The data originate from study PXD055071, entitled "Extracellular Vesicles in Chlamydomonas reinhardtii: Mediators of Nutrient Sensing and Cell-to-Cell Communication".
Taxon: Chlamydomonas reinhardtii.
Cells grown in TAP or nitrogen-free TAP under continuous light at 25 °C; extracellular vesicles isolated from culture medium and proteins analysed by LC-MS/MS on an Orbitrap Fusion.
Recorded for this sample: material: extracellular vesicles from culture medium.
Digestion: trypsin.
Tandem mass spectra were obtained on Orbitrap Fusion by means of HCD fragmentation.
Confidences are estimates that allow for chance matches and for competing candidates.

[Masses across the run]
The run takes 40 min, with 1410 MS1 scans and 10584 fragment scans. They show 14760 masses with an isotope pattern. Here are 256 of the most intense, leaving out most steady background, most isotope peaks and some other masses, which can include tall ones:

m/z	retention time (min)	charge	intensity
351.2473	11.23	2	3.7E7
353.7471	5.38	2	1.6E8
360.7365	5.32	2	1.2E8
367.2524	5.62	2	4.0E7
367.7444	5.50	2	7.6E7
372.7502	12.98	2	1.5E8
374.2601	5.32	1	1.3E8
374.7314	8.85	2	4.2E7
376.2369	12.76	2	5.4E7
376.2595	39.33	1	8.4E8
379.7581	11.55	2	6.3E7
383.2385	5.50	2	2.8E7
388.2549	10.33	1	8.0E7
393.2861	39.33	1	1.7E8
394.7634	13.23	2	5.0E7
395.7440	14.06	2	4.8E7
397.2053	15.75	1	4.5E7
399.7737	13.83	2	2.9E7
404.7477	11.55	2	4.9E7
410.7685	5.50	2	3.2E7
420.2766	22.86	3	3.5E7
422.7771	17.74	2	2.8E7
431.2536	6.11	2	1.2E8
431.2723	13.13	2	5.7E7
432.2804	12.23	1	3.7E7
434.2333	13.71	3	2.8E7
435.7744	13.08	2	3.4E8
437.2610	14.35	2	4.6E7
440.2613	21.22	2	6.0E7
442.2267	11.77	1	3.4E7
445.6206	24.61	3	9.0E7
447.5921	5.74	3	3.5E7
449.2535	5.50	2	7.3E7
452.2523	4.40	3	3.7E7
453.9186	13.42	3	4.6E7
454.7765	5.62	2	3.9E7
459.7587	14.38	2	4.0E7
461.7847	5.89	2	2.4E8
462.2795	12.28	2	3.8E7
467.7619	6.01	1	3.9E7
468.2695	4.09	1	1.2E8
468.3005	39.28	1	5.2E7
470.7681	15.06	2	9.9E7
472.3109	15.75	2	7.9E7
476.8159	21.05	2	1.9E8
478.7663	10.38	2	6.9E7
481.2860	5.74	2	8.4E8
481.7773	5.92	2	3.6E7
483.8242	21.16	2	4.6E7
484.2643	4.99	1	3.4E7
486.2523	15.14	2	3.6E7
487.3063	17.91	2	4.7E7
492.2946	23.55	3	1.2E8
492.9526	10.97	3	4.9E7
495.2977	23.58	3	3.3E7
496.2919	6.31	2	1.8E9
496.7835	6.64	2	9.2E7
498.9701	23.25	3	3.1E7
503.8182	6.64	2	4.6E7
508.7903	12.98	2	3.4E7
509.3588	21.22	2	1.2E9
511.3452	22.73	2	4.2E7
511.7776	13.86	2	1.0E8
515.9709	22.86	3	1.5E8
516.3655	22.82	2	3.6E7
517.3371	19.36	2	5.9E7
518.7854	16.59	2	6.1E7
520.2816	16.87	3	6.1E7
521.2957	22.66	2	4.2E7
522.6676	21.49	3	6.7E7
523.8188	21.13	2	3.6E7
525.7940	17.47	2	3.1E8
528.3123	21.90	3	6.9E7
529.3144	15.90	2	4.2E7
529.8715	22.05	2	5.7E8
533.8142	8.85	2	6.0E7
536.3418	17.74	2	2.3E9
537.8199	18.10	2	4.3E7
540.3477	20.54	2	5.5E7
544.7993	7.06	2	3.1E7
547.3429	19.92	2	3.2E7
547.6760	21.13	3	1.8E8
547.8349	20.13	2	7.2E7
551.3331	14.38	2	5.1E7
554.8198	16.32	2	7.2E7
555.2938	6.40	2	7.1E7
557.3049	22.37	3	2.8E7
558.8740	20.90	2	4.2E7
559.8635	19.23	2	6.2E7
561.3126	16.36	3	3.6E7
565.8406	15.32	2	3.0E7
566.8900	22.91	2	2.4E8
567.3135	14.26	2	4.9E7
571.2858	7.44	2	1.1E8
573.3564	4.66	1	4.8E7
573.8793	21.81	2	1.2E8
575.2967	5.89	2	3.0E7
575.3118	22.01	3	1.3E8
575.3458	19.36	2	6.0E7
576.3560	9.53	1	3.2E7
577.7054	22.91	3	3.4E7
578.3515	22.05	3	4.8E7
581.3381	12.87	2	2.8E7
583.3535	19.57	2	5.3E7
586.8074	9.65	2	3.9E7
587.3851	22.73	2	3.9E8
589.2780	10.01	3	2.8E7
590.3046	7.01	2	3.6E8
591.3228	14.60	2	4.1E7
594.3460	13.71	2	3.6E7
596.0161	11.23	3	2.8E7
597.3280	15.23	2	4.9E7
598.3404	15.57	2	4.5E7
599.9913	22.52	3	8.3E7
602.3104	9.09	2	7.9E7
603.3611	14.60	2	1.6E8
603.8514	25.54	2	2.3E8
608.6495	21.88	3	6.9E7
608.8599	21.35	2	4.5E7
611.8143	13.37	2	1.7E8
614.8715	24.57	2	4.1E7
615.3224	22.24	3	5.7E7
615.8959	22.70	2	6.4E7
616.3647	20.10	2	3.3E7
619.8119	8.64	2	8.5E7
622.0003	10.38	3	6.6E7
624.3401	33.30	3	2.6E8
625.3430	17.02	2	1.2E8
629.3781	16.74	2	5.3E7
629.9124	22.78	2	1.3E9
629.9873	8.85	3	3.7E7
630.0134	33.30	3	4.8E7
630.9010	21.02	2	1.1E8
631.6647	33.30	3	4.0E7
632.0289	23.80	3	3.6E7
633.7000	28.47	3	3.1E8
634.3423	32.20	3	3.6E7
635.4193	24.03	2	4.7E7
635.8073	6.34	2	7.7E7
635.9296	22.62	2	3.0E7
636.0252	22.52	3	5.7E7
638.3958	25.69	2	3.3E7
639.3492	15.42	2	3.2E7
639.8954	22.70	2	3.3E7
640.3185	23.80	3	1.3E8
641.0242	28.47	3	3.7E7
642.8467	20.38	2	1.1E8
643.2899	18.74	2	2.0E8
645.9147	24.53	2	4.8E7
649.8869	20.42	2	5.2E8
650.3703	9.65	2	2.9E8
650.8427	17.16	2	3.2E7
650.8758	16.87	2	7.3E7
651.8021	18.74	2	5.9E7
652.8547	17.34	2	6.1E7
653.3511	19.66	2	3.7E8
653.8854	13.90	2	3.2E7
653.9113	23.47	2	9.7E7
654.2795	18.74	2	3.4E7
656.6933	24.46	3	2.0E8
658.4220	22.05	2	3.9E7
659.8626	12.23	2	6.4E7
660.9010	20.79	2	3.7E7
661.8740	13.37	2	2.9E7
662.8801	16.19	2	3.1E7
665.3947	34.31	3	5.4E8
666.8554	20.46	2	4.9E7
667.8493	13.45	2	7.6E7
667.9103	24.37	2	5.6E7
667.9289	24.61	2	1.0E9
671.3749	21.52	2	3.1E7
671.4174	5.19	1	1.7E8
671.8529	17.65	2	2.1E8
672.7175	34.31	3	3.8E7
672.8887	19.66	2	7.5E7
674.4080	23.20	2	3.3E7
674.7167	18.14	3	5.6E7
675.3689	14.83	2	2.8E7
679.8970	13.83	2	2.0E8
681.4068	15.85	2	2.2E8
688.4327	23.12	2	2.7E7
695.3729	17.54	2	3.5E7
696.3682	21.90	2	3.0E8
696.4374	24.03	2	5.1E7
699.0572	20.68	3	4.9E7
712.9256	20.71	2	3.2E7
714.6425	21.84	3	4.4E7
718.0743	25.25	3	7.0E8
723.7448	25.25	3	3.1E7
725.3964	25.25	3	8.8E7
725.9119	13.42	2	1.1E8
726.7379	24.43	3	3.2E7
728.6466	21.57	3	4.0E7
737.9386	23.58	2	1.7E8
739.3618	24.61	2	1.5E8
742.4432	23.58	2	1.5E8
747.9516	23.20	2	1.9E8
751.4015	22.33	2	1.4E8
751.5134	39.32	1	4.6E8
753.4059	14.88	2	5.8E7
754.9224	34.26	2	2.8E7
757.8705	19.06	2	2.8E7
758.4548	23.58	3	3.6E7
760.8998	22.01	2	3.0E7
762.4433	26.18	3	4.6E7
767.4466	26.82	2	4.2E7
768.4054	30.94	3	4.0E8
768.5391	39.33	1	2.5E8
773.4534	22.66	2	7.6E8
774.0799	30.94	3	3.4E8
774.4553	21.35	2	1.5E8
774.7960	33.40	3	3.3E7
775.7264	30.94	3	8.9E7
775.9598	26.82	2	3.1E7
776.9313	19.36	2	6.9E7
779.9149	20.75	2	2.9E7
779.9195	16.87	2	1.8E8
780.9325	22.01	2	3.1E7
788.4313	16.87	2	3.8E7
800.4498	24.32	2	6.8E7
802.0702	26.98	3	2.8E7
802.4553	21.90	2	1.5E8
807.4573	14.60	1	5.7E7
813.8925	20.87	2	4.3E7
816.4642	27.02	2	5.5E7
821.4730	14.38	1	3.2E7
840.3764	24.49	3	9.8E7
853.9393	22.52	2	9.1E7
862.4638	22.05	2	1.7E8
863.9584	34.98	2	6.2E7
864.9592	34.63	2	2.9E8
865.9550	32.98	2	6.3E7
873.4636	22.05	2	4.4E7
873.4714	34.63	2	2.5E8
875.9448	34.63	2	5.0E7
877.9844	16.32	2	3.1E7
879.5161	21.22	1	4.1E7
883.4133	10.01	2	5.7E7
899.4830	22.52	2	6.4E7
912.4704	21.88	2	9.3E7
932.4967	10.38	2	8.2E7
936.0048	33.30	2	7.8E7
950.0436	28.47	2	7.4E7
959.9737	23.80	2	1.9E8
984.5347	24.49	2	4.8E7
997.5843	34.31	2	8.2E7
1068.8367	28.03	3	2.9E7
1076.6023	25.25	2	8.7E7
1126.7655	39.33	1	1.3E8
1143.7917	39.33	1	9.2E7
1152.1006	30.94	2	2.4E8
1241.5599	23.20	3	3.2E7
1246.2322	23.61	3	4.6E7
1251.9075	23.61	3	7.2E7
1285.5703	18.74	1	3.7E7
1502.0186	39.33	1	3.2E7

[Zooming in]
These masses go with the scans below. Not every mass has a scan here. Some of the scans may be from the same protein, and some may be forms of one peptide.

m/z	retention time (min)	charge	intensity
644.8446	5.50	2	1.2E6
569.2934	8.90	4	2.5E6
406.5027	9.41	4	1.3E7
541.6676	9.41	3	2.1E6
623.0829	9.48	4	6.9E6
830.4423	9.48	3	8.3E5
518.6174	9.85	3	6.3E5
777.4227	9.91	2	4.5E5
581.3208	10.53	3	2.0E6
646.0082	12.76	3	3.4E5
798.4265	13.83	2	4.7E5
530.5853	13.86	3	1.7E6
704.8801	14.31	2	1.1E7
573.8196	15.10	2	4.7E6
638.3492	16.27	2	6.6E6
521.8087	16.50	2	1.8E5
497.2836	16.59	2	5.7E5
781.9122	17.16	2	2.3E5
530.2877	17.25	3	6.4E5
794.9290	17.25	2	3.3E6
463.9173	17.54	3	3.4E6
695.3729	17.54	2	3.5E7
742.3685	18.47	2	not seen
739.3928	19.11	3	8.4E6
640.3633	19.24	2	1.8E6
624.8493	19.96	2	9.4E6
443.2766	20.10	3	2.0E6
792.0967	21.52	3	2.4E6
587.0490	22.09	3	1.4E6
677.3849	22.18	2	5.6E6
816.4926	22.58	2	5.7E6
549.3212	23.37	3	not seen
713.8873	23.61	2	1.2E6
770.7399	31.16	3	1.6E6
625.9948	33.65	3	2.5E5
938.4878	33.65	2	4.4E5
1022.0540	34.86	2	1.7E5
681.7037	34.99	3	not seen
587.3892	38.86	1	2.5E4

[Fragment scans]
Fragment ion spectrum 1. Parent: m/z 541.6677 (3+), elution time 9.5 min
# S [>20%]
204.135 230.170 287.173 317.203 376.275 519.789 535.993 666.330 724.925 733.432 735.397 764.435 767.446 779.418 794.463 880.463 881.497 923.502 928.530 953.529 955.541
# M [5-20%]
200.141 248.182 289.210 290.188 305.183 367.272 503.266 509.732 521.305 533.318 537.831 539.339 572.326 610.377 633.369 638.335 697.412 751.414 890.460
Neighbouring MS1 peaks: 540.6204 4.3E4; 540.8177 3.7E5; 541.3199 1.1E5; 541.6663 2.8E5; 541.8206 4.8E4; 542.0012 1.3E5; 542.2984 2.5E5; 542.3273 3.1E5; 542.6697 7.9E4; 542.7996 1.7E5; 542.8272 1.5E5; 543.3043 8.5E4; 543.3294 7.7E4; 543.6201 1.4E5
Putative peptide: (+229.16)-YRPEDK(+229.16)K(+229.16)
P(correct): 0.90
From: 60S ribosomal protein L7a (CHLRE_12g529651v5, A0A2K3D4Q4)
Ions assigned: 230.170 = intact tag | 367.272 = y2++ | 376.275 = y1+ | 535.993 = precursor-NH3+++ | 537.831 = y5++ | 890.460 = b5+

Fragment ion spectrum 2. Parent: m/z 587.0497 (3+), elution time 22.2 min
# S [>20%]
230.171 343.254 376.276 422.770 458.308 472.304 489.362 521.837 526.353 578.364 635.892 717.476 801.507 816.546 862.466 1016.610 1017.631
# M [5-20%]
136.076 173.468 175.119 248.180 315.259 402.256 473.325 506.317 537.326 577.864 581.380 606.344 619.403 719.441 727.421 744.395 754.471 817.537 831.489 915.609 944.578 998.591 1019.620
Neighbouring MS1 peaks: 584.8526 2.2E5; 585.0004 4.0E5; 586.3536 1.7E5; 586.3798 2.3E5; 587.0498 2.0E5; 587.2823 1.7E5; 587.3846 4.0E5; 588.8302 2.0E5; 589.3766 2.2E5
Putative peptide: (+229.16)-K(+229.16)EQVVEVLK(+229.16)
P(correct): 0.98
From: Uncharacterized protein (CHLRE_06g272850v5, A8HVP7)
Ions assigned: 230.171 = intact tag | 376.276 = y1+ | 422.770 = b3++ | 458.308 = y6++ | 472.304 = b4++ | 489.362 = y2+ | 521.837 = b5++ | 581.380 = precursor-NH3+++ | 635.892 = b7++ | 717.476 = y4+ | 816.546 = y5+ | 915.609 = y6+

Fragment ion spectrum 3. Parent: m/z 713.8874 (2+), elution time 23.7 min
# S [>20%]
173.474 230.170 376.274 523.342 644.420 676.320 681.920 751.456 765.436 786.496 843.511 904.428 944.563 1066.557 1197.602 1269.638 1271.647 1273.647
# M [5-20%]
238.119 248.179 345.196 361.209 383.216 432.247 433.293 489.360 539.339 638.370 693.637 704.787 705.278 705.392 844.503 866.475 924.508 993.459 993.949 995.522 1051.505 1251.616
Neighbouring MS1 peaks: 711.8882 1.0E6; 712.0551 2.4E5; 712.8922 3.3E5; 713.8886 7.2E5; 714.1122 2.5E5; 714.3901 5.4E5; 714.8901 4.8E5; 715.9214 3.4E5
Putative peptide: (+229.16)-MAEDIDFK(+229.16)
P(correct): 0.99
From: Golgi apparatus protein 1 (CHLRE_01g005050v5, A8JFZ2)
Ions assigned: 230.170 = intact tag | 361.209 = b1+ | 376.274 = y1+ | 432.247 = b2+ | 523.342 = y2+ | 638.370 = y3+ | 676.320 = b4+ | 751.456 = y4+ | 866.475 = y5+ | 904.428 = b6+ | 995.522 = y6+ | 1051.505 = b7+ | 1066.557 = y7+

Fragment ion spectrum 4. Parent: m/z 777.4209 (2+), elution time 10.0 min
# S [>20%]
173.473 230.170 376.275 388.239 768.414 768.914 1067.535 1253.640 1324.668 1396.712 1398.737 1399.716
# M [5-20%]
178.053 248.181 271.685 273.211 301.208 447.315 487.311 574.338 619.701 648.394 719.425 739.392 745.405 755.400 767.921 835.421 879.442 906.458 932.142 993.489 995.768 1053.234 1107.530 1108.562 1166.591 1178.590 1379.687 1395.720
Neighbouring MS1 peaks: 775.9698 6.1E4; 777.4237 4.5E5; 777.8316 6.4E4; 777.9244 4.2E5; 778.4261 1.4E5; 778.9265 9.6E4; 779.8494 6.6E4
Putative peptide: (+229.16)-ASVSTC(+57.02)ASNAK(+229.16)
P(correct): 0.99
From: SRCR domain-containing protein (CHLRE_10g420850v5, A0A2K3D963)
Ions assigned: 230.170 = intact tag | 273.211 = a1+ | 301.208 = b1+ | 376.275 = y1+ | 388.239 = b2+ | 447.315 = y2+ | 487.311 = b3+ | 574.338 = b4+ | 648.394 = y4+ | 719.425 = y5+ | 768.414 = precursor-H2O++ | 768.914 = precursor-NH3++ | 835.421 = b6+ | 906.458 = b7+ | 993.489 = b8+ | 1067.535 = y8+ | 1107.530 = b9+ | 1253.640 = y10+

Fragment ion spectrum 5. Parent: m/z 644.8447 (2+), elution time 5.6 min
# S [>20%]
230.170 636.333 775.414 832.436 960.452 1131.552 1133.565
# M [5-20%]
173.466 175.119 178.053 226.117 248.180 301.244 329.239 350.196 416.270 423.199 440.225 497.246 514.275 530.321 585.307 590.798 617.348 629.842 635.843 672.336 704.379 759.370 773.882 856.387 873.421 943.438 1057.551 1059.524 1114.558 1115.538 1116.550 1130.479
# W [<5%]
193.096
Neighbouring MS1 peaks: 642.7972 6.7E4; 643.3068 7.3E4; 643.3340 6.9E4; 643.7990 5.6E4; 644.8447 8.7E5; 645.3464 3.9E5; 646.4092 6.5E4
Putative peptide: (+229.16)-VSNSSAGPQGR
P(correct): 0.99
From: Presenilin (CHLRE_02g078858v5, A0A2K3E0E4)
Ions assigned: 175.119 = y1+ | 226.117 = int PQ | 230.170 = intact tag | 301.244 = a1+ | 329.239 = b1+ | 416.270 = b2+ | 440.225 = y4-NH3+ | 497.246 = y5-NH3+ | 514.275 = y5+ | 530.321 = b3+ | 585.307 = y6+ | 617.348 = b4+ | 635.843 = precursor-H2O++ | 636.333 = precursor-NH3++ | 672.336 = y7+ | 704.379 = b5+ | 759.370 = y8+ | 775.414 = b6+ | 832.436 = b7+ | 856.387 = y9-NH3+ | 873.421 = y9+ | 943.438 = y10-NH3+ | 960.452 = y10+ | 1057.551 = b9+ | 1114.558 = b10+

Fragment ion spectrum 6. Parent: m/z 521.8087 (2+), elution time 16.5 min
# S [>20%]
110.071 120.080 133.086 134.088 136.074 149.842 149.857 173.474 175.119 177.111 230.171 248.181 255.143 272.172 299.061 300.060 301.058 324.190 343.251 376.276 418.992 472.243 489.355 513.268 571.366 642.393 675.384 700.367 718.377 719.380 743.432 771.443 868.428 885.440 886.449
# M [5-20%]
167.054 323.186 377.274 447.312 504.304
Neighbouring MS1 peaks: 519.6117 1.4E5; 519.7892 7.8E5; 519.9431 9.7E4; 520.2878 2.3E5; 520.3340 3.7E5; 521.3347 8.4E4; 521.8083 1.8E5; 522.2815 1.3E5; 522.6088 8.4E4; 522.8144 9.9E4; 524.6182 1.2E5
Putative peptide: (+229.16)-LLDAEPR
P(correct): 0.95
From: J domain-containing protein (CHLRE_12g486209v5, A0A2K3D2F1)
Ions assigned: 175.119 = y1+ | 230.171 = intact tag | 255.143 = y2-NH3+ | 272.172 = y2+ | 343.251 = b1+ | 472.243 = y4+ | 571.366 = b3+ | 642.393 = b4+ | 700.367 = y6+ | 771.443 = b5+

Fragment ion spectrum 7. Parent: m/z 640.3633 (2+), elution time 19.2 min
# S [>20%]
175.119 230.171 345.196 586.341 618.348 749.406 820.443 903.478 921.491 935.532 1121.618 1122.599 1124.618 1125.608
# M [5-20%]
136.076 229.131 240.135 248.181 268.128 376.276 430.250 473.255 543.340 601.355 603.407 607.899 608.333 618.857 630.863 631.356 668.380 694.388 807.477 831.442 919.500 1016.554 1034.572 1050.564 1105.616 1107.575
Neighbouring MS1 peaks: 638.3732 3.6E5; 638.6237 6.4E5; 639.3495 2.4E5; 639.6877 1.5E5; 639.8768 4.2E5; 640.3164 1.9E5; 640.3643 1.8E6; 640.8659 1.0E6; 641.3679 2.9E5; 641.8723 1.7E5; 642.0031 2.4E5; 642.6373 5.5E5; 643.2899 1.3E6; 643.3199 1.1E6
Putative peptide: (+229.16)-DQLYATIAR
P(correct): 0.99
From: Uncharacterized protein (CHLRE_06g272850v5, A8HVP7)
Ions assigned: 136.076 = imm(Y) | 175.119 = y1+ | 229.131 = y2-NH3+ | 230.171 = intact tag | 345.196 = b1+ | 473.255 = b2+ | 586.341 = b3+ | 631.356 = precursor-H2O++ | 694.388 = y6+ | 749.406 = b4+ | 807.477 = y7+ | 820.443 = b5+ | 903.478 = b6-H2O+ | 921.491 = b6+ | 935.532 = y8+ | 1016.554 = b7-H2O+ | 1034.572 = b7+ | 1105.616 = b8+

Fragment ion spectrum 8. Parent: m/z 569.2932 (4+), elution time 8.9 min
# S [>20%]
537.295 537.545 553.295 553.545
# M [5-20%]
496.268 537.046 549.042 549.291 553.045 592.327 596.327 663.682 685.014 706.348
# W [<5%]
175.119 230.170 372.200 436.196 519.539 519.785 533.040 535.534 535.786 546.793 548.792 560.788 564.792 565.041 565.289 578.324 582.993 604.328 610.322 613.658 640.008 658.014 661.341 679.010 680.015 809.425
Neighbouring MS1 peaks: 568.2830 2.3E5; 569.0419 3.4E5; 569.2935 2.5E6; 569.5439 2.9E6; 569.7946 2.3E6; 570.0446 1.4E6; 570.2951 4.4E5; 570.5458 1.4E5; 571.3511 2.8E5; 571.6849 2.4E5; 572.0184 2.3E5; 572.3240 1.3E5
Putative peptide: (+229.16)-EC(+57.02)K(+229.16)DEVM(+15.99)K(+229.16)DM(+15.99)NR
P(correct): 0.45
From: Golgi apparatus protein 1 (CHLRE_01g005050v5, A8JFZ2), if the peptide is right
Ions assigned: 175.119 = y1+ | 230.170 = intact tag | 372.200 = y3-CH4SO+ | 436.196 = y3+ | 496.268 = b4++ | 553.295 = precursor-CH4SO++++ | 553.545 = precursor-CH4SO++++ M+1 | 560.788 = b5++ | 564.792 = precursor-H2O++++ | 565.041 = precursor-NH3++++ | 565.289 = precursor-NH3++++ M+1 | 610.322 = b6++ | 613.658 = b9+++

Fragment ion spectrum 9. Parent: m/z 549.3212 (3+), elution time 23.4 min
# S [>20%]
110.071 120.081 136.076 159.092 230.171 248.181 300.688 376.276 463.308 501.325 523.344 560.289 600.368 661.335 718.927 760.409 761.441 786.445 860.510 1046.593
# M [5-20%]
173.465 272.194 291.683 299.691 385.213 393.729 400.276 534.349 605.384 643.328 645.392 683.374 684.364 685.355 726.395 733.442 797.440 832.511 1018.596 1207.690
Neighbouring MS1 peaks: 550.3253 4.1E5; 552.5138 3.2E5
Putative peptide: (+229.16)-TGLPYVWHSK(+229.16)
P(correct): 0.99
From: UDP-arabinopyranose mutase (EZY11, A2PZC2)
Ions assigned: 110.071 = imm(H) | 136.076 = imm(Y) | 159.092 = imm(W) | 230.171 = intact tag | 291.683 = y3-H2O++ | 300.688 = y3++ | 376.276 = y1+ | 385.213 = y4-NH3++ | 393.729 = y4++ | 463.308 = y2+ | 501.325 = b3+ | 600.368 = y3+ | 733.442 = a5+ | 761.441 = b5+ | 786.445 = y4+ | 832.511 = a6+ | 860.510 = b6+ | 1018.596 = a7+ | 1046.593 = b7+

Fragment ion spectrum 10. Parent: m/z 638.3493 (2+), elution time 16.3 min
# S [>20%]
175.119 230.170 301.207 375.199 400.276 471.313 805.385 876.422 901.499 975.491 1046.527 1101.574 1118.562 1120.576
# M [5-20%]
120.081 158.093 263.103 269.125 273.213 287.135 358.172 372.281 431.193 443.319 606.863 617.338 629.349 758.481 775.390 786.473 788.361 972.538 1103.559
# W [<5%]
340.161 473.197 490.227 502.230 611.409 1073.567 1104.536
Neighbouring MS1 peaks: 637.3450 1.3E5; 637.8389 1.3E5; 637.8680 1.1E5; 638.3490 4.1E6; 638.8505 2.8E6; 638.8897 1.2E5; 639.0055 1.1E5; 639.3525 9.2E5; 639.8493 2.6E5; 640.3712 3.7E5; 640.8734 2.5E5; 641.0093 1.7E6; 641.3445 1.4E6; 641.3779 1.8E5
Putative peptide: (+229.16)-AVAPAFDAER
P(correct): 0.99
From: Presenilin (CHLRE_02g078858v5, A0A2K3E0E4)
Ions assigned: 120.081 = imm(F) | 158.093 = y1-NH3+ | 175.119 = y1+ | 230.170 = intact tag | 263.103 = int FD | 273.213 = a1+ | 287.135 = y2-NH3+ | 301.207 = b1+ | 358.172 = y3-NH3+ | 372.281 = a2+ | 375.199 = y3+ | 400.276 = b2+ | 431.193 = int PAFD | 443.319 = a3+ | 471.313 = b3+ | 473.197 = y4-NH3+ | 490.227 = y4+ | 502.230 = int PAFDA | 629.349 = precursor-H2O++ | 758.481 = a6+ | 786.473 = b6+ | 788.361 = y7-NH3+ | 805.385 = y7+ | 876.422 = y8+ | 901.499 = b7+ | 972.538 = b8+ | 975.491 = y9+ | 1101.574 = b9+

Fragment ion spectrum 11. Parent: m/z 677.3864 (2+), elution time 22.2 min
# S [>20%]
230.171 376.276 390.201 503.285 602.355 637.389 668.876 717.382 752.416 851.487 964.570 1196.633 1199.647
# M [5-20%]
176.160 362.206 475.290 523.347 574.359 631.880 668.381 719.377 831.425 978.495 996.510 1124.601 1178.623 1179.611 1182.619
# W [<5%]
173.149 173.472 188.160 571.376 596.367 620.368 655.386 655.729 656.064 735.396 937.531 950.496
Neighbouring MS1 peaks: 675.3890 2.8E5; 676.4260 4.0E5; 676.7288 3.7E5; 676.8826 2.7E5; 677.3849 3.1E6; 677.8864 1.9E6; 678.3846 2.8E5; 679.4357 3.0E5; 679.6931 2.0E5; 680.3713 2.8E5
Putative peptide: (+229.16)-C(+57.02)LVDNFK(+229.16)
P(correct): 0.99
From: Golgi apparatus protein 1 (CHLRE_01g005050v5, A8JFZ2)
Ions assigned: 230.171 = intact tag | 362.206 = a1+ | 376.276 = y1+ | 390.201 = b1+ | 475.290 = a2+ | 503.285 = b2+ | 523.347 = y2+ | 574.359 = a3+ | 602.355 = b3+ | 620.368 = y3-NH3+ | 637.389 = y3+ | 668.381 = precursor-H2O++ | 668.876 = precursor-NH3++ | 717.382 = b4+ | 735.396 = y4-NH3+ | 752.416 = y4+ | 831.425 = b5+ | 851.487 = y5+ | 950.496 = a6+ | 964.570 = y6+ | 978.495 = b6+

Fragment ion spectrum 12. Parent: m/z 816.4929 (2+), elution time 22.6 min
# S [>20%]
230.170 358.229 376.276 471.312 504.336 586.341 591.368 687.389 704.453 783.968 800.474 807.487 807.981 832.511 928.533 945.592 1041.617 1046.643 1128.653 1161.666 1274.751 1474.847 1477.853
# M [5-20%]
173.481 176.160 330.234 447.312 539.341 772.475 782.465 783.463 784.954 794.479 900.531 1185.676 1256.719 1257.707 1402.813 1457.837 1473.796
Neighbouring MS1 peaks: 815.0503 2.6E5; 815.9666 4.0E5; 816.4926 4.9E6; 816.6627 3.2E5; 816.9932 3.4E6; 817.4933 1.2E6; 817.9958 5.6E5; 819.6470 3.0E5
Putative peptide: (+229.16)-QLDTIQLSGAK(+229.16)
P(correct): 0.99
From: Uncharacterized protein (CHLRE_03g196900v5, A8IWT7)
Ions assigned: 230.170 = intact tag | 330.234 = a1+ | 358.229 = b1+ | 376.276 = y1+ | 447.312 = y2+ | 471.312 = b2+ | 504.336 = y3+ | 586.341 = b3+ | 591.368 = y4+ | 687.389 = b4+ | 704.453 = y5+ | 772.475 = a5+ | 782.465 = b5-H2O+ | 800.474 = b5+ | 807.487 = precursor-H2O++ | 807.981 = precursor-NH3++ | 832.511 = y6+ | 900.531 = a6+ | 928.533 = b6+ | 945.592 = y7+ | 1041.617 = b7+ | 1046.643 = y8+ | 1128.653 = b8+ | 1161.666 = y9+ | 1185.676 = b9+ | 1256.719 = b10+ | 1274.751 = y10+

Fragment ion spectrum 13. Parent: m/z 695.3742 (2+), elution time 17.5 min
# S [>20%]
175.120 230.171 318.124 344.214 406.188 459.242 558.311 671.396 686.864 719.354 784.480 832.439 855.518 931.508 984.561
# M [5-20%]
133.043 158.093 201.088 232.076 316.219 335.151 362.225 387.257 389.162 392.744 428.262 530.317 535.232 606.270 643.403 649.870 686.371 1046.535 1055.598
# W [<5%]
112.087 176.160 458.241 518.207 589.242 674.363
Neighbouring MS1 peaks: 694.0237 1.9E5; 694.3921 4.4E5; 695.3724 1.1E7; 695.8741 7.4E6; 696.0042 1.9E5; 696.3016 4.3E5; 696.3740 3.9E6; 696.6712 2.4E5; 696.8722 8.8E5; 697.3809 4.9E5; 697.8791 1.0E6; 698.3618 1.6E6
Putative peptide: (+229.16)-NDVILAEAC(+57.02)R
P(correct): 0.99
From: Golgi apparatus protein 1 (CHLRE_01g005050v5, A8JFZ2)
Ions assigned: 112.087 = imm(R-NH3) | 133.043 = imm(C(cam)) | 158.093 = y1-NH3+ | 175.120 = y1+ | 201.088 = int AE | 230.171 = intact tag | 232.076 = int AC(+57.02) | 316.219 = a1+ | 318.124 = y2-NH3+ | 335.151 = y2+ | 344.214 = b1+ | 389.162 = y3-NH3+ | 406.188 = y3+ | 459.242 = b2+ | 518.207 = y4-NH3+ | 530.317 = a3+ | 535.232 = y4+ | 558.311 = b3+ | 589.242 = y5-NH3+ | 606.270 = y5+ | 643.403 = a4+ | 671.396 = b4+ | 686.371 = precursor-H2O++ | 686.864 = precursor-NH3++ | 719.354 = y6+ | 784.480 = b5+ | 832.439 = y7+ | 855.518 = b6+ | 931.508 = y8+ | 984.561 = b7+ | 1046.535 = y9+ | 1055.598 = b8+

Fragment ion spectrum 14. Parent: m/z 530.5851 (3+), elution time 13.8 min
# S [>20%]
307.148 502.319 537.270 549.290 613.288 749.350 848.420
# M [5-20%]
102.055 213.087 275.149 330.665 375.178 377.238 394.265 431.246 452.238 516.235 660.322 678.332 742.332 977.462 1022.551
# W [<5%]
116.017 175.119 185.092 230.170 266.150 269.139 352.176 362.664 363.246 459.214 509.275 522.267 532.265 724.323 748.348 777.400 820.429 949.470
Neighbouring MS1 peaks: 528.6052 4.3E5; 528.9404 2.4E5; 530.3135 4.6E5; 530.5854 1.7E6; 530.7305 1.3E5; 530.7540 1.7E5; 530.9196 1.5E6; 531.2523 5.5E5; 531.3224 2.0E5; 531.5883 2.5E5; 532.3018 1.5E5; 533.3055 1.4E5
Putative peptide: (+229.16)-FC(+57.02)PDVEPGHM(+15.99)R
P(correct): 0.99
From: Golgi apparatus protein 1 (CHLRE_01g005050v5, A8JFZ2)
Ions assigned: 102.055 = imm(E) | 175.119 = y1+ | 185.092 = int PD-CO | 213.087 = int PD | 230.170 = intact tag | 275.149 = y5-CH4SO++ | 307.148 = y5++ | 362.664 = y6-H2O++ | 377.238 = b1+ | 452.238 = y4-CH4SO+ | 459.214 = y3+ | 509.275 = a2+ | 516.235 = y4+ | 537.270 = b2+ | 549.290 = y5-CH4SO+ | 613.288 = y5+ | 678.332 = y6-CH4SO+ | 724.323 = y6-H2O+ | 742.332 = y6+ | 749.350 = b4+ | 777.400 = y7-CH4SO+ | 820.429 = a5+ | 848.420 = b5+ | 949.470 = a6+ | 977.462 = b6+

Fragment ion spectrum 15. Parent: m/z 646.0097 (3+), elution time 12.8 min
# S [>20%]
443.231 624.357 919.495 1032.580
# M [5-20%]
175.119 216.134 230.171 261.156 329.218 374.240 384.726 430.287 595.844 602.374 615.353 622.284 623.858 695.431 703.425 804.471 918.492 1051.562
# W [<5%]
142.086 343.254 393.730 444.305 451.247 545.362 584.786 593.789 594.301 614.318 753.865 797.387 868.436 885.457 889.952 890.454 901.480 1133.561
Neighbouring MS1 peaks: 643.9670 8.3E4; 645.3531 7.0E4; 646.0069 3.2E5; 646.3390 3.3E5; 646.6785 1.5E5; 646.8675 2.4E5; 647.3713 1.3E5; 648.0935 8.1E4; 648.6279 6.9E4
Putative peptide: (+229.16)-LSPPAPGSDPGREEAAR
P(correct): 0.90
From: Uncharacterized protein (CHLRE_16g663650v5, A8JFB7)
Ions assigned: 175.119 = y1+ | 230.171 = intact tag | 343.254 = b1+ | 430.287 = b2+ | 443.231 = y8++ | 695.431 = b5+ | 753.865 = y15++ | 797.387 = y16++ | 868.436 = y8-NH3+ | 885.457 = y8+ | 1051.562 = b9+

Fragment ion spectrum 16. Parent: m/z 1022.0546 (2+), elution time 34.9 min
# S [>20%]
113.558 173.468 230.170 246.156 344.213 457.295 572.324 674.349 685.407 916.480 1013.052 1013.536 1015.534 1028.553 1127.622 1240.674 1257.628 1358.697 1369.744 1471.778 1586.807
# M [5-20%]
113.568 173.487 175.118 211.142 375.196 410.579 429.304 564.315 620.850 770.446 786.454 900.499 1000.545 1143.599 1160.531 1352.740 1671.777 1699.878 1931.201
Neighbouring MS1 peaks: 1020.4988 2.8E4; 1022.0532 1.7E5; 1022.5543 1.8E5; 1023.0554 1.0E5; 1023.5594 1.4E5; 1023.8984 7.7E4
Putative peptide: (+229.16)-NIDLTNQVLEAVEEAR
P(correct): 0.99
From: Cilia- and flagella-associated protein 36 (CHLRE_09g395250v5, A0A2K3DD80)
Ions assigned: 175.118 = y1+ | 230.170 = intact tag | 246.156 = y2+ | 344.213 = b1+ | 375.196 = y3+ | 429.304 = a2+ | 457.295 = b2+ | 572.324 = b3+ | 674.349 = y6+ | 685.407 = b4+ | 786.454 = b5+ | 900.499 = b6+ | 916.480 = y8+ | 1013.052 = precursor-H2O++ | 1013.536 = precursor-NH3++ | 1015.534 = y9+ | 1028.553 = b7+ | 1127.622 = b8+ | 1143.599 = y10+ | 1257.628 = y11+ | 1352.740 = b10-NH3+ | 1358.697 = y12+ | 1369.744 = b10+ | 1471.778 = y13+ | 1586.807 = y14+ | 1699.878 = y15+

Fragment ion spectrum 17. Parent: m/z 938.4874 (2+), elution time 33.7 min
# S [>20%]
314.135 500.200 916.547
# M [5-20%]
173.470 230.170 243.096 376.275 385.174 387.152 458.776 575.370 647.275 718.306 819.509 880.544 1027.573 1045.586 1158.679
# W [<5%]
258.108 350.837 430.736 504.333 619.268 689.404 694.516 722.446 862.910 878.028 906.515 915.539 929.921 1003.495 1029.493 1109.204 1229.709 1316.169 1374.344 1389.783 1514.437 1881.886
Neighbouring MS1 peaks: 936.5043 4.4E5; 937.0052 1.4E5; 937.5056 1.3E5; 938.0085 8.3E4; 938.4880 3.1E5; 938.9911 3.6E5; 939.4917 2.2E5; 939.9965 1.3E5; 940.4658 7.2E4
Putative peptide: (+42.01)-AEAADFALEPPFAQK(+229.16)
P(correct): 0.99
From: Inner arm dynein light chain (TCTEX2B, Q6IET4)
Ions assigned: 230.170 = intact tag | 243.096 = b2+ | 258.108 = int AAD | 314.135 = b3+ | 376.275 = y1+ | 385.174 = b4+ | 387.152 = int EAAD | 500.200 = b5+ | 504.333 = y2+ | 575.370 = y3+ | 647.275 = b6+ | 718.306 = b7+ | 722.446 = y4+ | 819.509 = y5+ | 916.547 = y6+ | 1027.573 = y7-H2O+ | 1045.586 = y7+ | 1158.679 = y8+ | 1229.709 = y9+

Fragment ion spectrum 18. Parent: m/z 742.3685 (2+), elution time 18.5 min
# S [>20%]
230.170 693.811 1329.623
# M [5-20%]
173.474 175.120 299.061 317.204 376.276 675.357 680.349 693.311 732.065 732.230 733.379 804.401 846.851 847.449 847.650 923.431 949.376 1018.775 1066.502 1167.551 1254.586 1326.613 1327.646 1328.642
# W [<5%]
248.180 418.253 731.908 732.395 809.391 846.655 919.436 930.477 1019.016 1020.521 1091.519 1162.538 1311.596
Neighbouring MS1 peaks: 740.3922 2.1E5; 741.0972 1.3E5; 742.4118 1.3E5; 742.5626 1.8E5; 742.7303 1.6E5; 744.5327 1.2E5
Putative peptide: (+229.16)-STFDENPAAFR
P(correct): 0.90
From: Magnesium-chelatase subunit ChlI, chloroplastic (CHLI, Q94FT3)
Ions assigned: 175.120 = y1+ | 230.170 = intact tag | 317.204 = b1+ | 418.253 = b2+ | 675.357 = y6+ | 680.349 = b4+ | 733.379 = precursor-H2O++ | 804.401 = y7+ | 809.391 = b5+ | 919.436 = y8+ | 923.431 = b6+ | 1066.502 = y9+ | 1091.519 = b8+ | 1167.551 = y10+

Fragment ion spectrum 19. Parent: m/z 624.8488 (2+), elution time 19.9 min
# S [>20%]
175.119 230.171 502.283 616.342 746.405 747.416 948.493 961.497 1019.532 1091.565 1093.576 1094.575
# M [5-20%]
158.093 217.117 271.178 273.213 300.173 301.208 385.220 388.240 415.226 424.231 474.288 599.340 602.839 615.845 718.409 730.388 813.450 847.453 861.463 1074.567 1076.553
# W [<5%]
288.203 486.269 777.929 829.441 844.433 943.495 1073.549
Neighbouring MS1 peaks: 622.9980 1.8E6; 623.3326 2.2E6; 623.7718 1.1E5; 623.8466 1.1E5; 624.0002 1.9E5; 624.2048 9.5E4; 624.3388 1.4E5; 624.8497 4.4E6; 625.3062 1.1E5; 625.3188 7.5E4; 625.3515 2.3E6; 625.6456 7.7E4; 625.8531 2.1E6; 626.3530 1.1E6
Putative peptide: (+229.16)-ASNPFTNLR
P(correct): 0.99
From: UDP-arabinopyranose mutase (EZY11, A2PZC2)
Ions assigned: 158.093 = y1-NH3+ | 175.119 = y1+ | 230.171 = intact tag | 271.178 = y2-NH3+ | 273.213 = a1+ | 288.203 = y2+ | 301.208 = b1+ | 385.220 = y3-NH3+ | 388.240 = b2+ | 474.288 = a3+ | 486.269 = y4-NH3+ | 502.283 = b3+ | 599.340 = b4+ | 615.845 = precursor-H2O++ | 616.342 = precursor-NH3++ | 718.409 = a5+ | 730.388 = y6-NH3+ | 746.405 = b5+ | 747.416 = y6+ | 829.441 = b6-H2O+ | 844.433 = y7-NH3+ | 847.453 = b6+ | 861.463 = y7+ | 948.493 = y8+ | 961.497 = b7+

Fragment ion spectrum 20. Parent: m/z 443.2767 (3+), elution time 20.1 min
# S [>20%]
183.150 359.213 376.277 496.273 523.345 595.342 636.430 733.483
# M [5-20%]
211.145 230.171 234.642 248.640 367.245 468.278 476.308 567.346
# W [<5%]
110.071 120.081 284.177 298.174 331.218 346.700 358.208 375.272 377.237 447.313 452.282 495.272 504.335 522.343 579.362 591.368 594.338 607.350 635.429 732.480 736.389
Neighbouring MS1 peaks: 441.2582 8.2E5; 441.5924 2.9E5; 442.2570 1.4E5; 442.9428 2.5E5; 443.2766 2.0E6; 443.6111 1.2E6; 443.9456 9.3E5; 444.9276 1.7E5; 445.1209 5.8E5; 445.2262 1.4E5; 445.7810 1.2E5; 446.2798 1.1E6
Putative peptide: (+229.16)-EHVPLFK(+229.16)
P(correct): 0.99
From: Protochlorophyllide reductase, chloroplastic (PORA, Q39617)
Ions assigned: 110.071 = imm(H) | 120.081 = imm(F) | 183.150 = int PL-CO | 211.145 = int PL | 230.171 = intact tag | 248.640 = b2++ | 298.174 = b3++ | 331.218 = a1+ | 346.700 = b4++ | 359.213 = b1+ | 367.245 = y4++ | 376.277 = y1+ | 468.278 = a2+ | 496.273 = b2+ | 523.345 = y2+ | 567.346 = a3+ | 595.342 = b3+ | 636.430 = y3+ | 733.483 = y4+

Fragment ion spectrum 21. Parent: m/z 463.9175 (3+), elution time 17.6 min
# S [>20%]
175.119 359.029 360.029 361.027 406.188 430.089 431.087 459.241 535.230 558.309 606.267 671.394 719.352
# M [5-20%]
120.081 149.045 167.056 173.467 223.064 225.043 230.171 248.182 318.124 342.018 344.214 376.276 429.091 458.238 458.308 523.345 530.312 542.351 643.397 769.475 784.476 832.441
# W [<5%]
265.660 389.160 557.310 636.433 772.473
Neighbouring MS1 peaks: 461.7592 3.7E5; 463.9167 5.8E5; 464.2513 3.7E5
Same neutral mass as scan 13, at another charge and at about the same time. Recurring here: scan 13's b4+, b5+, y1+, y3+, y4+, y5+, y6+ and y7+.
Putative peptide: (+229.16)-NDVILAEAC(+57.02)R
P(correct): 0.99
From: Golgi apparatus protein 1 (CHLRE_01g005050v5, A8JFZ2)
Ions assigned: 175.119 = y1+ | 230.171 = intact tag | 318.124 = y2-NH3+ | 344.214 = b1+ | 389.160 = y3-NH3+ | 406.188 = y3+ | 458.238 = precursor-NH3+++ | 459.241 = b2+ | 530.312 = a3+ | 535.230 = y4+ | 558.309 = b3+ | 606.267 = y5+ | 643.397 = a4+ | 671.394 = b4+ | 719.352 = y6+ | 784.476 = b5+ | 832.441 = y7+

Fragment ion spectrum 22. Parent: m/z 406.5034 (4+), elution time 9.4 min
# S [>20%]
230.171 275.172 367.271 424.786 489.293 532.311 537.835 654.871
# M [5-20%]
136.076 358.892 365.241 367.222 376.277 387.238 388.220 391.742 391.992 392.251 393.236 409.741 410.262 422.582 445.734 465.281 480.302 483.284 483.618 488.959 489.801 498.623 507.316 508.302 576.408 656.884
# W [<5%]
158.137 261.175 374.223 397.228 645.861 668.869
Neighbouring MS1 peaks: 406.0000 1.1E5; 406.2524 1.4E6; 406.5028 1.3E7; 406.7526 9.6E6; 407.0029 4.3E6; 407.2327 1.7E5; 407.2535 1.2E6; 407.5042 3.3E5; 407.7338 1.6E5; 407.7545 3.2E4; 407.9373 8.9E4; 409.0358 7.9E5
The same neutral mass as scan 1, at another charge and at about the same time. The peaks in common include scan 1's y1+, y2++ and y5++.
Putative peptide: (+229.16)-YRPEDK(+229.16)K(+229.16)
P(correct): 0.98
From: 60S ribosomal protein L7a (CHLRE_12g529651v5, A0A2K3D4Q4)
Ions assigned: 136.076 = imm(Y) | 230.171 = intact tag | 275.172 = b2++ | 358.892 = y5+++ | 365.241 = a1+ | 367.271 = y2++ | 376.277 = y1+ | 388.220 = b4++ | 393.236 = b1+ | 424.786 = y3++ | 445.734 = b5++ | 480.302 = y4-H2O++ | 532.311 = b2-NH3+ | 537.835 = y5++

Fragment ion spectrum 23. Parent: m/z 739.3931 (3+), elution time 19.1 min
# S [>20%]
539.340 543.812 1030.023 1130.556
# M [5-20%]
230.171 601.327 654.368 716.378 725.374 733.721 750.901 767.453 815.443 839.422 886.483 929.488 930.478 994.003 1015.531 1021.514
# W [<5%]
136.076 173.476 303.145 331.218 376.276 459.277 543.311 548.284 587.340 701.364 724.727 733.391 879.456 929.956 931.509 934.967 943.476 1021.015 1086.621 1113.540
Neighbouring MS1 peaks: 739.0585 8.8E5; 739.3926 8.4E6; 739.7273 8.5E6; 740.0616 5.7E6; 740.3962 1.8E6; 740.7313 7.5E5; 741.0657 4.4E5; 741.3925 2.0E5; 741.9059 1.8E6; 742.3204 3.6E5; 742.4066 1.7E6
Putative peptide: (+229.16)-TQQEVAEDYRLDYK(+229.16)
P(correct): 0.99
From: Golgi apparatus protein 1 (CHLRE_01g005050v5, A8JFZ2)
Ions assigned: 136.076 = imm(Y) | 230.171 = intact tag | 331.218 = b1+ | 376.276 = y1+ | 459.277 = b2+ | 539.340 = y2+ | 543.812 = y6++ | 548.284 = int DYRL | 587.340 = b3+ | 601.327 = y7++ | 654.368 = y3+ | 701.364 = y9++ | 716.378 = b4+ | 725.374 = b10++ | 733.391 = precursor-H2O+++ | 733.721 = precursor-NH3+++ | 750.901 = y10++ | 767.453 = y4+ | 815.443 = b5+ | 839.422 = b12++ | 879.456 = y12++ | 886.483 = b6+ | 934.967 = y13-NH3++ | 943.476 = y13++ | 1015.531 = b7+ | 1086.621 = y6+ | 1113.540 = b8-NH3+ | 1130.556 = b8+

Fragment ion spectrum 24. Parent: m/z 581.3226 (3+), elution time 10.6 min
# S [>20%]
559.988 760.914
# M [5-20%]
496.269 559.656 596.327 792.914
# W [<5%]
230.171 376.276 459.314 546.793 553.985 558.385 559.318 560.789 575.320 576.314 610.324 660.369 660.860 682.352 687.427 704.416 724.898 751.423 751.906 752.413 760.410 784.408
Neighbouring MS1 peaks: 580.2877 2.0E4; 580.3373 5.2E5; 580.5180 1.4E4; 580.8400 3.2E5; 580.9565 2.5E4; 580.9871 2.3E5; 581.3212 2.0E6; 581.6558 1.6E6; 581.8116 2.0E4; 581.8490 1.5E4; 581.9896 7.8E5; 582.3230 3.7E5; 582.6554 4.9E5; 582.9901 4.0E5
Putative peptide: (+229.16)-EC(+57.02)K(+229.16)DEVM(+15.99)K(+229.16)
P(correct): 0.90
From: Golgi apparatus protein 1 (CHLRE_01g005050v5, A8JFZ2)
Ions assigned: 230.171 = intact tag | 376.276 = y1+ | 459.314 = y2-CH4SO+ | 496.269 = b4++ | 558.385 = y3-CH4SO+ | 559.988 = precursor-CH4SO+++ | 560.789 = b5++ | 575.320 = precursor-H2O+++ | 610.324 = b6++ | 687.427 = y4-CH4SO+ | 751.423 = y4+

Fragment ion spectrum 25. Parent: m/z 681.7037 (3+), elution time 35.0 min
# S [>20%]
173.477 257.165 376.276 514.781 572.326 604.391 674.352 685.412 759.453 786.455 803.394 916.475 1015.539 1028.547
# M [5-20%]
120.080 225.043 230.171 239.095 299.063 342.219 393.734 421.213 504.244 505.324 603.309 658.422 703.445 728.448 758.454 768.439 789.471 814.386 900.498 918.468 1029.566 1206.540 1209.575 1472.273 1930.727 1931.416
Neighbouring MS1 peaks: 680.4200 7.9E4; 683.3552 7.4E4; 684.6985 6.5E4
Same neutral mass as scan 16, in a different charge state and at about the same time. The peaks in common include that scan's b3+, b4+, b5+, b6+, b7+, y6+, y8+ and y9+.
Putative peptide: (+229.16)-NIDLTNQVLEAVEEAR
P(correct): 0.99
From: Cilia- and flagella-associated protein 36 (CHLRE_09g395250v5, A0A2K3DD80)
Ions assigned: 230.171 = intact tag | 504.244 = y4+ | 572.326 = b3+ | 603.309 = y5+ | 674.352 = y6+ | 685.412 = b4+ | 768.439 = b5-H2O+ | 786.455 = b5+ | 803.394 = y7+ | 900.498 = b6+ | 916.475 = y8+ | 1015.539 = y9+ | 1028.547 = b7+

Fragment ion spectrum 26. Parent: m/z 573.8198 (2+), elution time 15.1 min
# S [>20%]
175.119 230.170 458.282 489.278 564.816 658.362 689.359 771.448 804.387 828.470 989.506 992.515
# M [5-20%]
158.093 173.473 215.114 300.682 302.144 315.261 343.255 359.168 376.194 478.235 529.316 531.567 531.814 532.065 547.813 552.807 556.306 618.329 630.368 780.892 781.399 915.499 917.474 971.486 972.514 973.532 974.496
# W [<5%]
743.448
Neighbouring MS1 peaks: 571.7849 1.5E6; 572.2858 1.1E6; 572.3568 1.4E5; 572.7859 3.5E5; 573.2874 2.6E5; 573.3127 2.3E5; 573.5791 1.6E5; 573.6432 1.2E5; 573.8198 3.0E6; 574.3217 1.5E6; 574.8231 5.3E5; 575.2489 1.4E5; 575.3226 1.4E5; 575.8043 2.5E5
Putative peptide: (+229.16)-LDAELGSGR
P(correct): 0.99
From: Phospholipid-transporting ATPase (CHLRE_16g656500v5, A0A2K3CT80)
Ions assigned: 158.093 = y1-NH3+ | 175.119 = y1+ | 215.114 = y2-NH3+ | 230.170 = intact tag | 302.144 = y3-NH3+ | 315.261 = a1+ | 343.255 = b1+ | 359.168 = y4-NH3+ | 376.194 = y4+ | 458.282 = b2+ | 489.278 = y5+ | 529.316 = b3+ | 564.816 = precursor-H2O++ | 630.368 = a4+ | 658.362 = b4+ | 689.359 = y7+ | 743.448 = a5+ | 771.448 = b5+ | 804.387 = y8+ | 828.470 = b6+ | 915.499 = b7+ | 972.514 = b8+

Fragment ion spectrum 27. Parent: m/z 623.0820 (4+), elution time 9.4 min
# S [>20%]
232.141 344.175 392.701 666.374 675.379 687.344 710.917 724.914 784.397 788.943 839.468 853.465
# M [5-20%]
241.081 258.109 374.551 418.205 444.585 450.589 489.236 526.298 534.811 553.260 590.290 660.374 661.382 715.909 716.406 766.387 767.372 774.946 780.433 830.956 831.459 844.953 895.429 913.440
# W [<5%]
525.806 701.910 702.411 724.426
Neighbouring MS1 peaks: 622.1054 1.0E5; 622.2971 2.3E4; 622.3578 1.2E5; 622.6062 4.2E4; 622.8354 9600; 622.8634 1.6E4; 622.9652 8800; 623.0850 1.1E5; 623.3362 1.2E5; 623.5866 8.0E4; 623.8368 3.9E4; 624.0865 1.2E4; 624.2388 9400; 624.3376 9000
Putative peptide: (+229.16)-RRPAQETPPSVQEPPTAADGR
P(correct): 0.99
From: Uncharacterized protein (CHLRE_01g050700v5, A0A2K3E810)
Ions assigned: 232.141 = y2+ | 258.109 = int QE | 344.175 = y7++ | 392.701 = y8++ | 418.205 = y4+ | 450.589 = b10+++ | 525.806 = b7-H2O++ | 526.298 = b12+++ | 534.811 = b7++ | 553.260 = int PPTAAD | 590.290 = y6+ | 666.374 = b10-H2O++ | 675.379 = b10++ | 687.344 = y7+ | 715.909 = b11-H2O++ | 716.406 = b11-NH3++ | 724.914 = b11++ | 766.387 = y8-H2O+ | 767.372 = y8-NH3+ | 780.433 = b12-NH3++ | 784.397 = y8+ | 788.943 = b12++ | 844.953 = b13-NH3++ | 853.465 = b13++ | 895.429 = y9-H2O+ | 913.440 = y9+

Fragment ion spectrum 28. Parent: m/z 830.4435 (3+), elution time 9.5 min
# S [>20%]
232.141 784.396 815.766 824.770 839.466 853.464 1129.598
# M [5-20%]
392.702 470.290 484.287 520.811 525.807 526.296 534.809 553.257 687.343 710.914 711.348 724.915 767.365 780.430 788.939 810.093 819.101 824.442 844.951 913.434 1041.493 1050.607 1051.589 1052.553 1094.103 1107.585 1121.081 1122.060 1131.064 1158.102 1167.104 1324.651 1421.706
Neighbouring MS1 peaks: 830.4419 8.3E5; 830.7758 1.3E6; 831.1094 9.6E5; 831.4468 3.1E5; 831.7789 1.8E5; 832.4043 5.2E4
The same neutral mass as scan 27, at another charge and at about the same time. Shared peaks include that scan's b11++, b12++, b13++, y2+, y7+, y8+, y8++ and y9+.
Putative peptide: (+229.16)-RRPAQETPPSVQEPPTAADGR
P(correct): 0.90
From: Uncharacterized protein (CHLRE_01g050700v5, A0A2K3E810)
Ions assigned: 232.141 = y2+ | 392.702 = y8++ | 484.287 = b6++ | 525.807 = b7-H2O++ | 526.296 = b7-NH3++ | 534.809 = b7++ | 687.343 = y7+ | 711.348 = y14++ | 724.915 = b11++ | 767.365 = y8-NH3+ | 780.430 = b12-NH3++ | 784.396 = y8+ | 788.939 = b12++ | 824.442 = precursor-H2O+++ | 824.770 = precursor-NH3+++ | 844.951 = b13-NH3++ | 853.464 = b13++ | 913.434 = y9+ | 1041.493 = y10+ | 1050.607 = b7-H2O+ | 1051.589 = b7-NH3+ | 1121.081 = b19-NH3++ | 1129.598 = b19++ | 1158.102 = b20++ | 1324.651 = y13+ | 1421.706 = y14+

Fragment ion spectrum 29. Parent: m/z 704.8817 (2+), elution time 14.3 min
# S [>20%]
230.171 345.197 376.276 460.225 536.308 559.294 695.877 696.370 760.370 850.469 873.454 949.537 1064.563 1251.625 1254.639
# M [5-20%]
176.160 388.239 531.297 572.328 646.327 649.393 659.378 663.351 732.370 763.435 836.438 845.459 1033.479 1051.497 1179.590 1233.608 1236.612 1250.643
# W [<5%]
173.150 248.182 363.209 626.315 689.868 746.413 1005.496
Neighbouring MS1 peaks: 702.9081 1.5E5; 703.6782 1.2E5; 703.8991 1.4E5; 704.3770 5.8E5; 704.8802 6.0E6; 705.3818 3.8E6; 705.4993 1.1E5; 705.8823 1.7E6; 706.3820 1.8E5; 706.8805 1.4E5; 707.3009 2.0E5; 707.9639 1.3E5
Putative peptide: (+229.16)-DDVSNLC(+57.02)K(+229.16)
P(correct): 0.99
From: Golgi apparatus protein 1 (CHLRE_01g005050v5, A8JFZ2)
Ions assigned: 230.171 = intact tag | 345.197 = b1+ | 376.276 = y1+ | 460.225 = b2+ | 531.297 = a3+ | 536.308 = y2+ | 559.294 = b3+ | 646.327 = b4+ | 649.393 = y3+ | 695.877 = precursor-H2O++ | 696.370 = precursor-NH3++ | 732.370 = a5+ | 746.413 = y4-NH3+ | 760.370 = b5+ | 763.435 = y4+ | 845.459 = a6+ | 850.469 = y5+ | 873.454 = b6+ | 949.537 = y6+ | 1005.496 = a7+ | 1033.479 = b7+ | 1064.563 = y7+

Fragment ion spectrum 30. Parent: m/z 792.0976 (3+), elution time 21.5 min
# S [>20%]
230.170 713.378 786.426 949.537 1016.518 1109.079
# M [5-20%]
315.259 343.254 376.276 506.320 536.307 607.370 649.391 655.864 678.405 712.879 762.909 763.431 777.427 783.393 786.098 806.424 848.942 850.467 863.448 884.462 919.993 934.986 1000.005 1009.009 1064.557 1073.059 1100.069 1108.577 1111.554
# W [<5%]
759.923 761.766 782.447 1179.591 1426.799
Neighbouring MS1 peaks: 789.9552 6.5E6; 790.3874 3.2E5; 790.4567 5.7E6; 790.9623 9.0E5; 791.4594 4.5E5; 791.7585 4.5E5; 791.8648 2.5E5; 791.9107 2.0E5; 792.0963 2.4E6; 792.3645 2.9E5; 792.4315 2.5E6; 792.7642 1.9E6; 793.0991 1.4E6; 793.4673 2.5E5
Compared with scan 29, this peptide measures about 965.52 Da heavier. The peaks in common include scan 29's y1+, y2+, y3+, y4+, y5+, y6+ and y7+.
Putative peptide: (+229.16)-LYTAC(+57.02)K(+229.16)DDVSNLC(+57.02)K(+229.16)
P(correct): 0.99
From: Golgi apparatus protein 1 (CHLRE_01g005050v5, A8JFZ2)
Ions assigned: 230.170 = intact tag | 315.259 = a1+ | 343.254 = b1+ | 376.276 = y1+ | 506.320 = b2+ | 536.307 = y2+ | 607.370 = b3+ | 649.391 = y3+ | 655.864 = b7++ | 678.405 = b4+ | 713.378 = b8++ | 759.923 = y9-H2O++ | 762.909 = b9++ | 763.431 = y4+ | 786.098 = precursor-H2O+++ | 786.426 = precursor-NH3+++ | 806.424 = b10++ | 848.942 = y10++ | 850.467 = y5+ | 863.448 = b11++ | 884.462 = y11++ | 919.993 = b12++ | 934.986 = y12++ | 949.537 = y6+ | 1000.005 = b13++ | 1016.518 = y13++ | 1064.557 = y7+ | 1179.591 = y8+

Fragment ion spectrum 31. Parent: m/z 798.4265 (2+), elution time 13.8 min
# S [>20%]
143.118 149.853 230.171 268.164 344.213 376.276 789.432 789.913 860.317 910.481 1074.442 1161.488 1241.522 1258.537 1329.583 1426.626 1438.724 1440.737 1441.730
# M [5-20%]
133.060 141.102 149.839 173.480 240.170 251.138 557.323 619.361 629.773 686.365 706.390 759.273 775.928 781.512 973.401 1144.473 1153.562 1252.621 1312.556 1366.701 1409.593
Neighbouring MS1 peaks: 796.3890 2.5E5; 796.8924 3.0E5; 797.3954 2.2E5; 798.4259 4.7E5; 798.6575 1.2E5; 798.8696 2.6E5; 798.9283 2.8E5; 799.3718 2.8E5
Putative peptide: (+229.16)-NVNEGFSGGEK(+229.16)
P(correct): 0.99
From: Uncharacterized protein (CHLRE_07g339700v5, A8ITJ3)
Ions assigned: 230.171 = intact tag | 344.213 = b1+ | 376.276 = y1+ | 557.323 = b3+ | 619.361 = y4+ | 686.365 = b4+ | 706.390 = y5+ | 789.913 = precursor-NH3++ | 910.481 = y7+ | 1153.562 = y9+ | 1252.621 = y10+

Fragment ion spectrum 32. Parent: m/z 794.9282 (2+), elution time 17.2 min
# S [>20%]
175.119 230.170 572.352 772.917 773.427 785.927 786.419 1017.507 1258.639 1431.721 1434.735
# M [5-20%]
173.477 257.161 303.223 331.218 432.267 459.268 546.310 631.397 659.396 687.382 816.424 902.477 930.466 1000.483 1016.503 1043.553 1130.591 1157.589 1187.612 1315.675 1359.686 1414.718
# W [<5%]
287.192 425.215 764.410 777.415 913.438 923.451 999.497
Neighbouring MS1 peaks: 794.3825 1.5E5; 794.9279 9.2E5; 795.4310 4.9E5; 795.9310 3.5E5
Putative peptide: (+229.16)-TTNLNEDLGQVR
P(correct): 0.99
From: Phospholipid-transporting ATPase (CHLRE_16g656500v5, A0A2K3CT80)
Ions assigned: 175.119 = y1+ | 230.170 = intact tag | 257.161 = y2-NH3+ | 303.223 = a1+ | 331.218 = b1+ | 432.267 = b2+ | 459.268 = y4+ | 546.310 = b3+ | 572.352 = y5+ | 631.397 = a4+ | 659.396 = b4+ | 687.382 = y6+ | 785.927 = precursor-H2O++ | 786.419 = precursor-NH3++ | 816.424 = y7+ | 902.477 = b6+ | 913.438 = y8-NH3+ | 930.466 = y8+ | 999.497 = b7-H2O+ | 1000.483 = b7-NH3+ | 1017.507 = b7+ | 1043.553 = y9+ | 1130.591 = b8+ | 1157.589 = y10+ | 1187.612 = b9+ | 1258.639 = y11+ | 1315.675 = b10+

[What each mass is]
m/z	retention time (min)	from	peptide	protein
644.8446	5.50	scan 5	(+229.16)-VSNSSAGPQGR	Presenilin (A0A2K3E0E4)
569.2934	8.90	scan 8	(+229.16)-EC(+57.02)K(+229.16)DEVM(+15.99)K(+229.16)DM(+15.99)NR (only a guess)	Golgi apparatus protein 1 (A8JFZ2), if the peptide is right
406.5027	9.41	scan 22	(+229.16)-YRPEDK(+229.16)K(+229.16)	60S ribosomal protein L7a (A0A2K3D4Q4)
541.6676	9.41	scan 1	(+229.16)-YRPEDK(+229.16)K(+229.16)	60S ribosomal protein L7a (A0A2K3D4Q4)
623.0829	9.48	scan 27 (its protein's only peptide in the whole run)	(+229.16)-RRPAQETPPSVQEPPTAADGR	Uncharacterized protein (A0A2K3E810) (rests on one peptide)
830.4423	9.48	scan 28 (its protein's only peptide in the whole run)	(+229.16)-RRPAQETPPSVQEPPTAADGR	Uncharacterized protein (A0A2K3E810) (rests on one peptide)
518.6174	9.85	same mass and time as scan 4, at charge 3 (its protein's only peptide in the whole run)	(+229.16)-ASVSTC(+57.02)ASNAK(+229.16)	SRCR domain-containing protein (A0A2K3D963) (rests on one peptide)
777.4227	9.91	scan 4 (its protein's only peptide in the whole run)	(+229.16)-ASVSTC(+57.02)ASNAK(+229.16)	SRCR domain-containing protein (A0A2K3D963) (rests on one peptide)
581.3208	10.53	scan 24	(+229.16)-EC(+57.02)K(+229.16)DEVM(+15.99)K(+229.16)	Golgi apparatus protein 1 (A8JFZ2)
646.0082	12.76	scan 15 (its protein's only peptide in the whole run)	(+229.16)-LSPPAPGSDPGREEAAR	Uncharacterized protein (A8JFB7) (rests on one peptide)
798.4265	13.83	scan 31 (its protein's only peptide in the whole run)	(+229.16)-NVNEGFSGGEK(+229.16)	Uncharacterized protein (A8ITJ3) (rests on one peptide)
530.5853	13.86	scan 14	(+229.16)-FC(+57.02)PDVEPGHM(+15.99)R	Golgi apparatus protein 1 (A8JFZ2)
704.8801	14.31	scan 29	(+229.16)-DDVSNLC(+57.02)K(+229.16)	Golgi apparatus protein 1 (A8JFZ2)
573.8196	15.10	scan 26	(+229.16)-LDAELGSGR	Phospholipid-transporting ATPase (A0A2K3CT80)
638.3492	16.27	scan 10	(+229.16)-AVAPAFDAER	Presenilin (A0A2K3E0E4)
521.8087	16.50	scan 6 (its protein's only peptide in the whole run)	(+229.16)-LLDAEPR	J domain-containing protein (A0A2K3D2F1) (rests on one peptide)
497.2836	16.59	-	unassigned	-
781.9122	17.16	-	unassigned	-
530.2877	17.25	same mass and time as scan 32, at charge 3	(+229.16)-TTNLNEDLGQVR	Phospholipid-transporting ATPase (A0A2K3CT80)
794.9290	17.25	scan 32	(+229.16)-TTNLNEDLGQVR	Phospholipid-transporting ATPase (A0A2K3CT80)
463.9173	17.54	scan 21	(+229.16)-NDVILAEAC(+57.02)R	Golgi apparatus protein 1 (A8JFZ2)
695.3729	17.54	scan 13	(+229.16)-NDVILAEAC(+57.02)R	Golgi apparatus protein 1 (A8JFZ2)
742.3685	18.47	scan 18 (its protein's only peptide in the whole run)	(+229.16)-STFDENPAAFR	CHLI (rests on one peptide)
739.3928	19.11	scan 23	(+229.16)-TQQEVAEDYRLDYK(+229.16)	Golgi apparatus protein 1 (A8JFZ2)
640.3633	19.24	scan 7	(+229.16)-DQLYATIAR	Uncharacterized protein (A8HVP7)
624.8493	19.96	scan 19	(+229.16)-ASNPFTNLR	EZY11
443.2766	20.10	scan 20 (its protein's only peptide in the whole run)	(+229.16)-EHVPLFK(+229.16)	PORA (rests on one peptide)
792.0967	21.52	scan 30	(+229.16)-LYTAC(+57.02)K(+229.16)DDVSNLC(+57.02)K(+229.16)	Golgi apparatus protein 1 (A8JFZ2)
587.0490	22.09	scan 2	(+229.16)-K(+229.16)EQVVEVLK(+229.16)	Uncharacterized protein (A8HVP7)
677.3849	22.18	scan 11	(+229.16)-C(+57.02)LVDNFK(+229.16)	Golgi apparatus protein 1 (A8JFZ2)
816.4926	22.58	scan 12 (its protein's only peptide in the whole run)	(+229.16)-QLDTIQLSGAK(+229.16)	Uncharacterized protein (A8IWT7) (rests on one peptide)
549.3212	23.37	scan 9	(+229.16)-TGLPYVWHSK(+229.16)	EZY11
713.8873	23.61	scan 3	(+229.16)-MAEDIDFK(+229.16)	Golgi apparatus protein 1 (A8JFZ2)
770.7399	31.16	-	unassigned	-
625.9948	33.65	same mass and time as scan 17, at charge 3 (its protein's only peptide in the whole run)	(+42.01)-AEAADFALEPPFAQK(+229.16)	TCTEX2B (rests on one peptide)
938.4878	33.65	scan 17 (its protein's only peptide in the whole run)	(+42.01)-AEAADFALEPPFAQK(+229.16)	TCTEX2B (rests on one peptide)
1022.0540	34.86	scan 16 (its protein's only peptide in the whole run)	(+229.16)-NIDLTNQVLEAVEEAR	Cilia- and flagella-associated protein 36 (A0A2K3DD80) (rests on one peptide)
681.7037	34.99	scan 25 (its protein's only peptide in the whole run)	(+229.16)-NIDLTNQVLEAVEEAR	Cilia- and flagella-associated protein 36 (A0A2K3DD80) (rests on one peptide)
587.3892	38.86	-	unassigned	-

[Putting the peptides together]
- Scans 2 and 7: 2 peptides of Uncharacterized protein (CHLRE_06g272850v5, A8HVP7). These scans cover residues 41-49 and 183-191 of its 235 residues.
- Scans 3, 11, 13, 14, 21, 23, 24, 29 and 30: 8 peptides of Golgi apparatus protein 1 (CHLRE_01g005050v5, A8JFZ2). These scans cover residues 170-197, 251-261, 414-421, 462-469, 545-554 and 695-701 of its 870 residues. Scan 8 may belong here too.
- Scans 5 and 10: 2 peptides of Presenilin (CHLRE_02g078858v5, A0A2K3E0E4). These scans cover residues 501-511 and 566-575 of its 724 residues.
- Scans 9 and 19: 2 peptides of UDP-arabinopyranose mutase (EZY11, A2PZC2). These scans cover residues 253-271 of its 344 residues.
- Scans 26 and 32: 2 peptides of Phospholipid-transporting ATPase (CHLRE_16g656500v5, A0A2K3CT80). These scans cover residues 459-470 and 840-848 of its 1243 residues.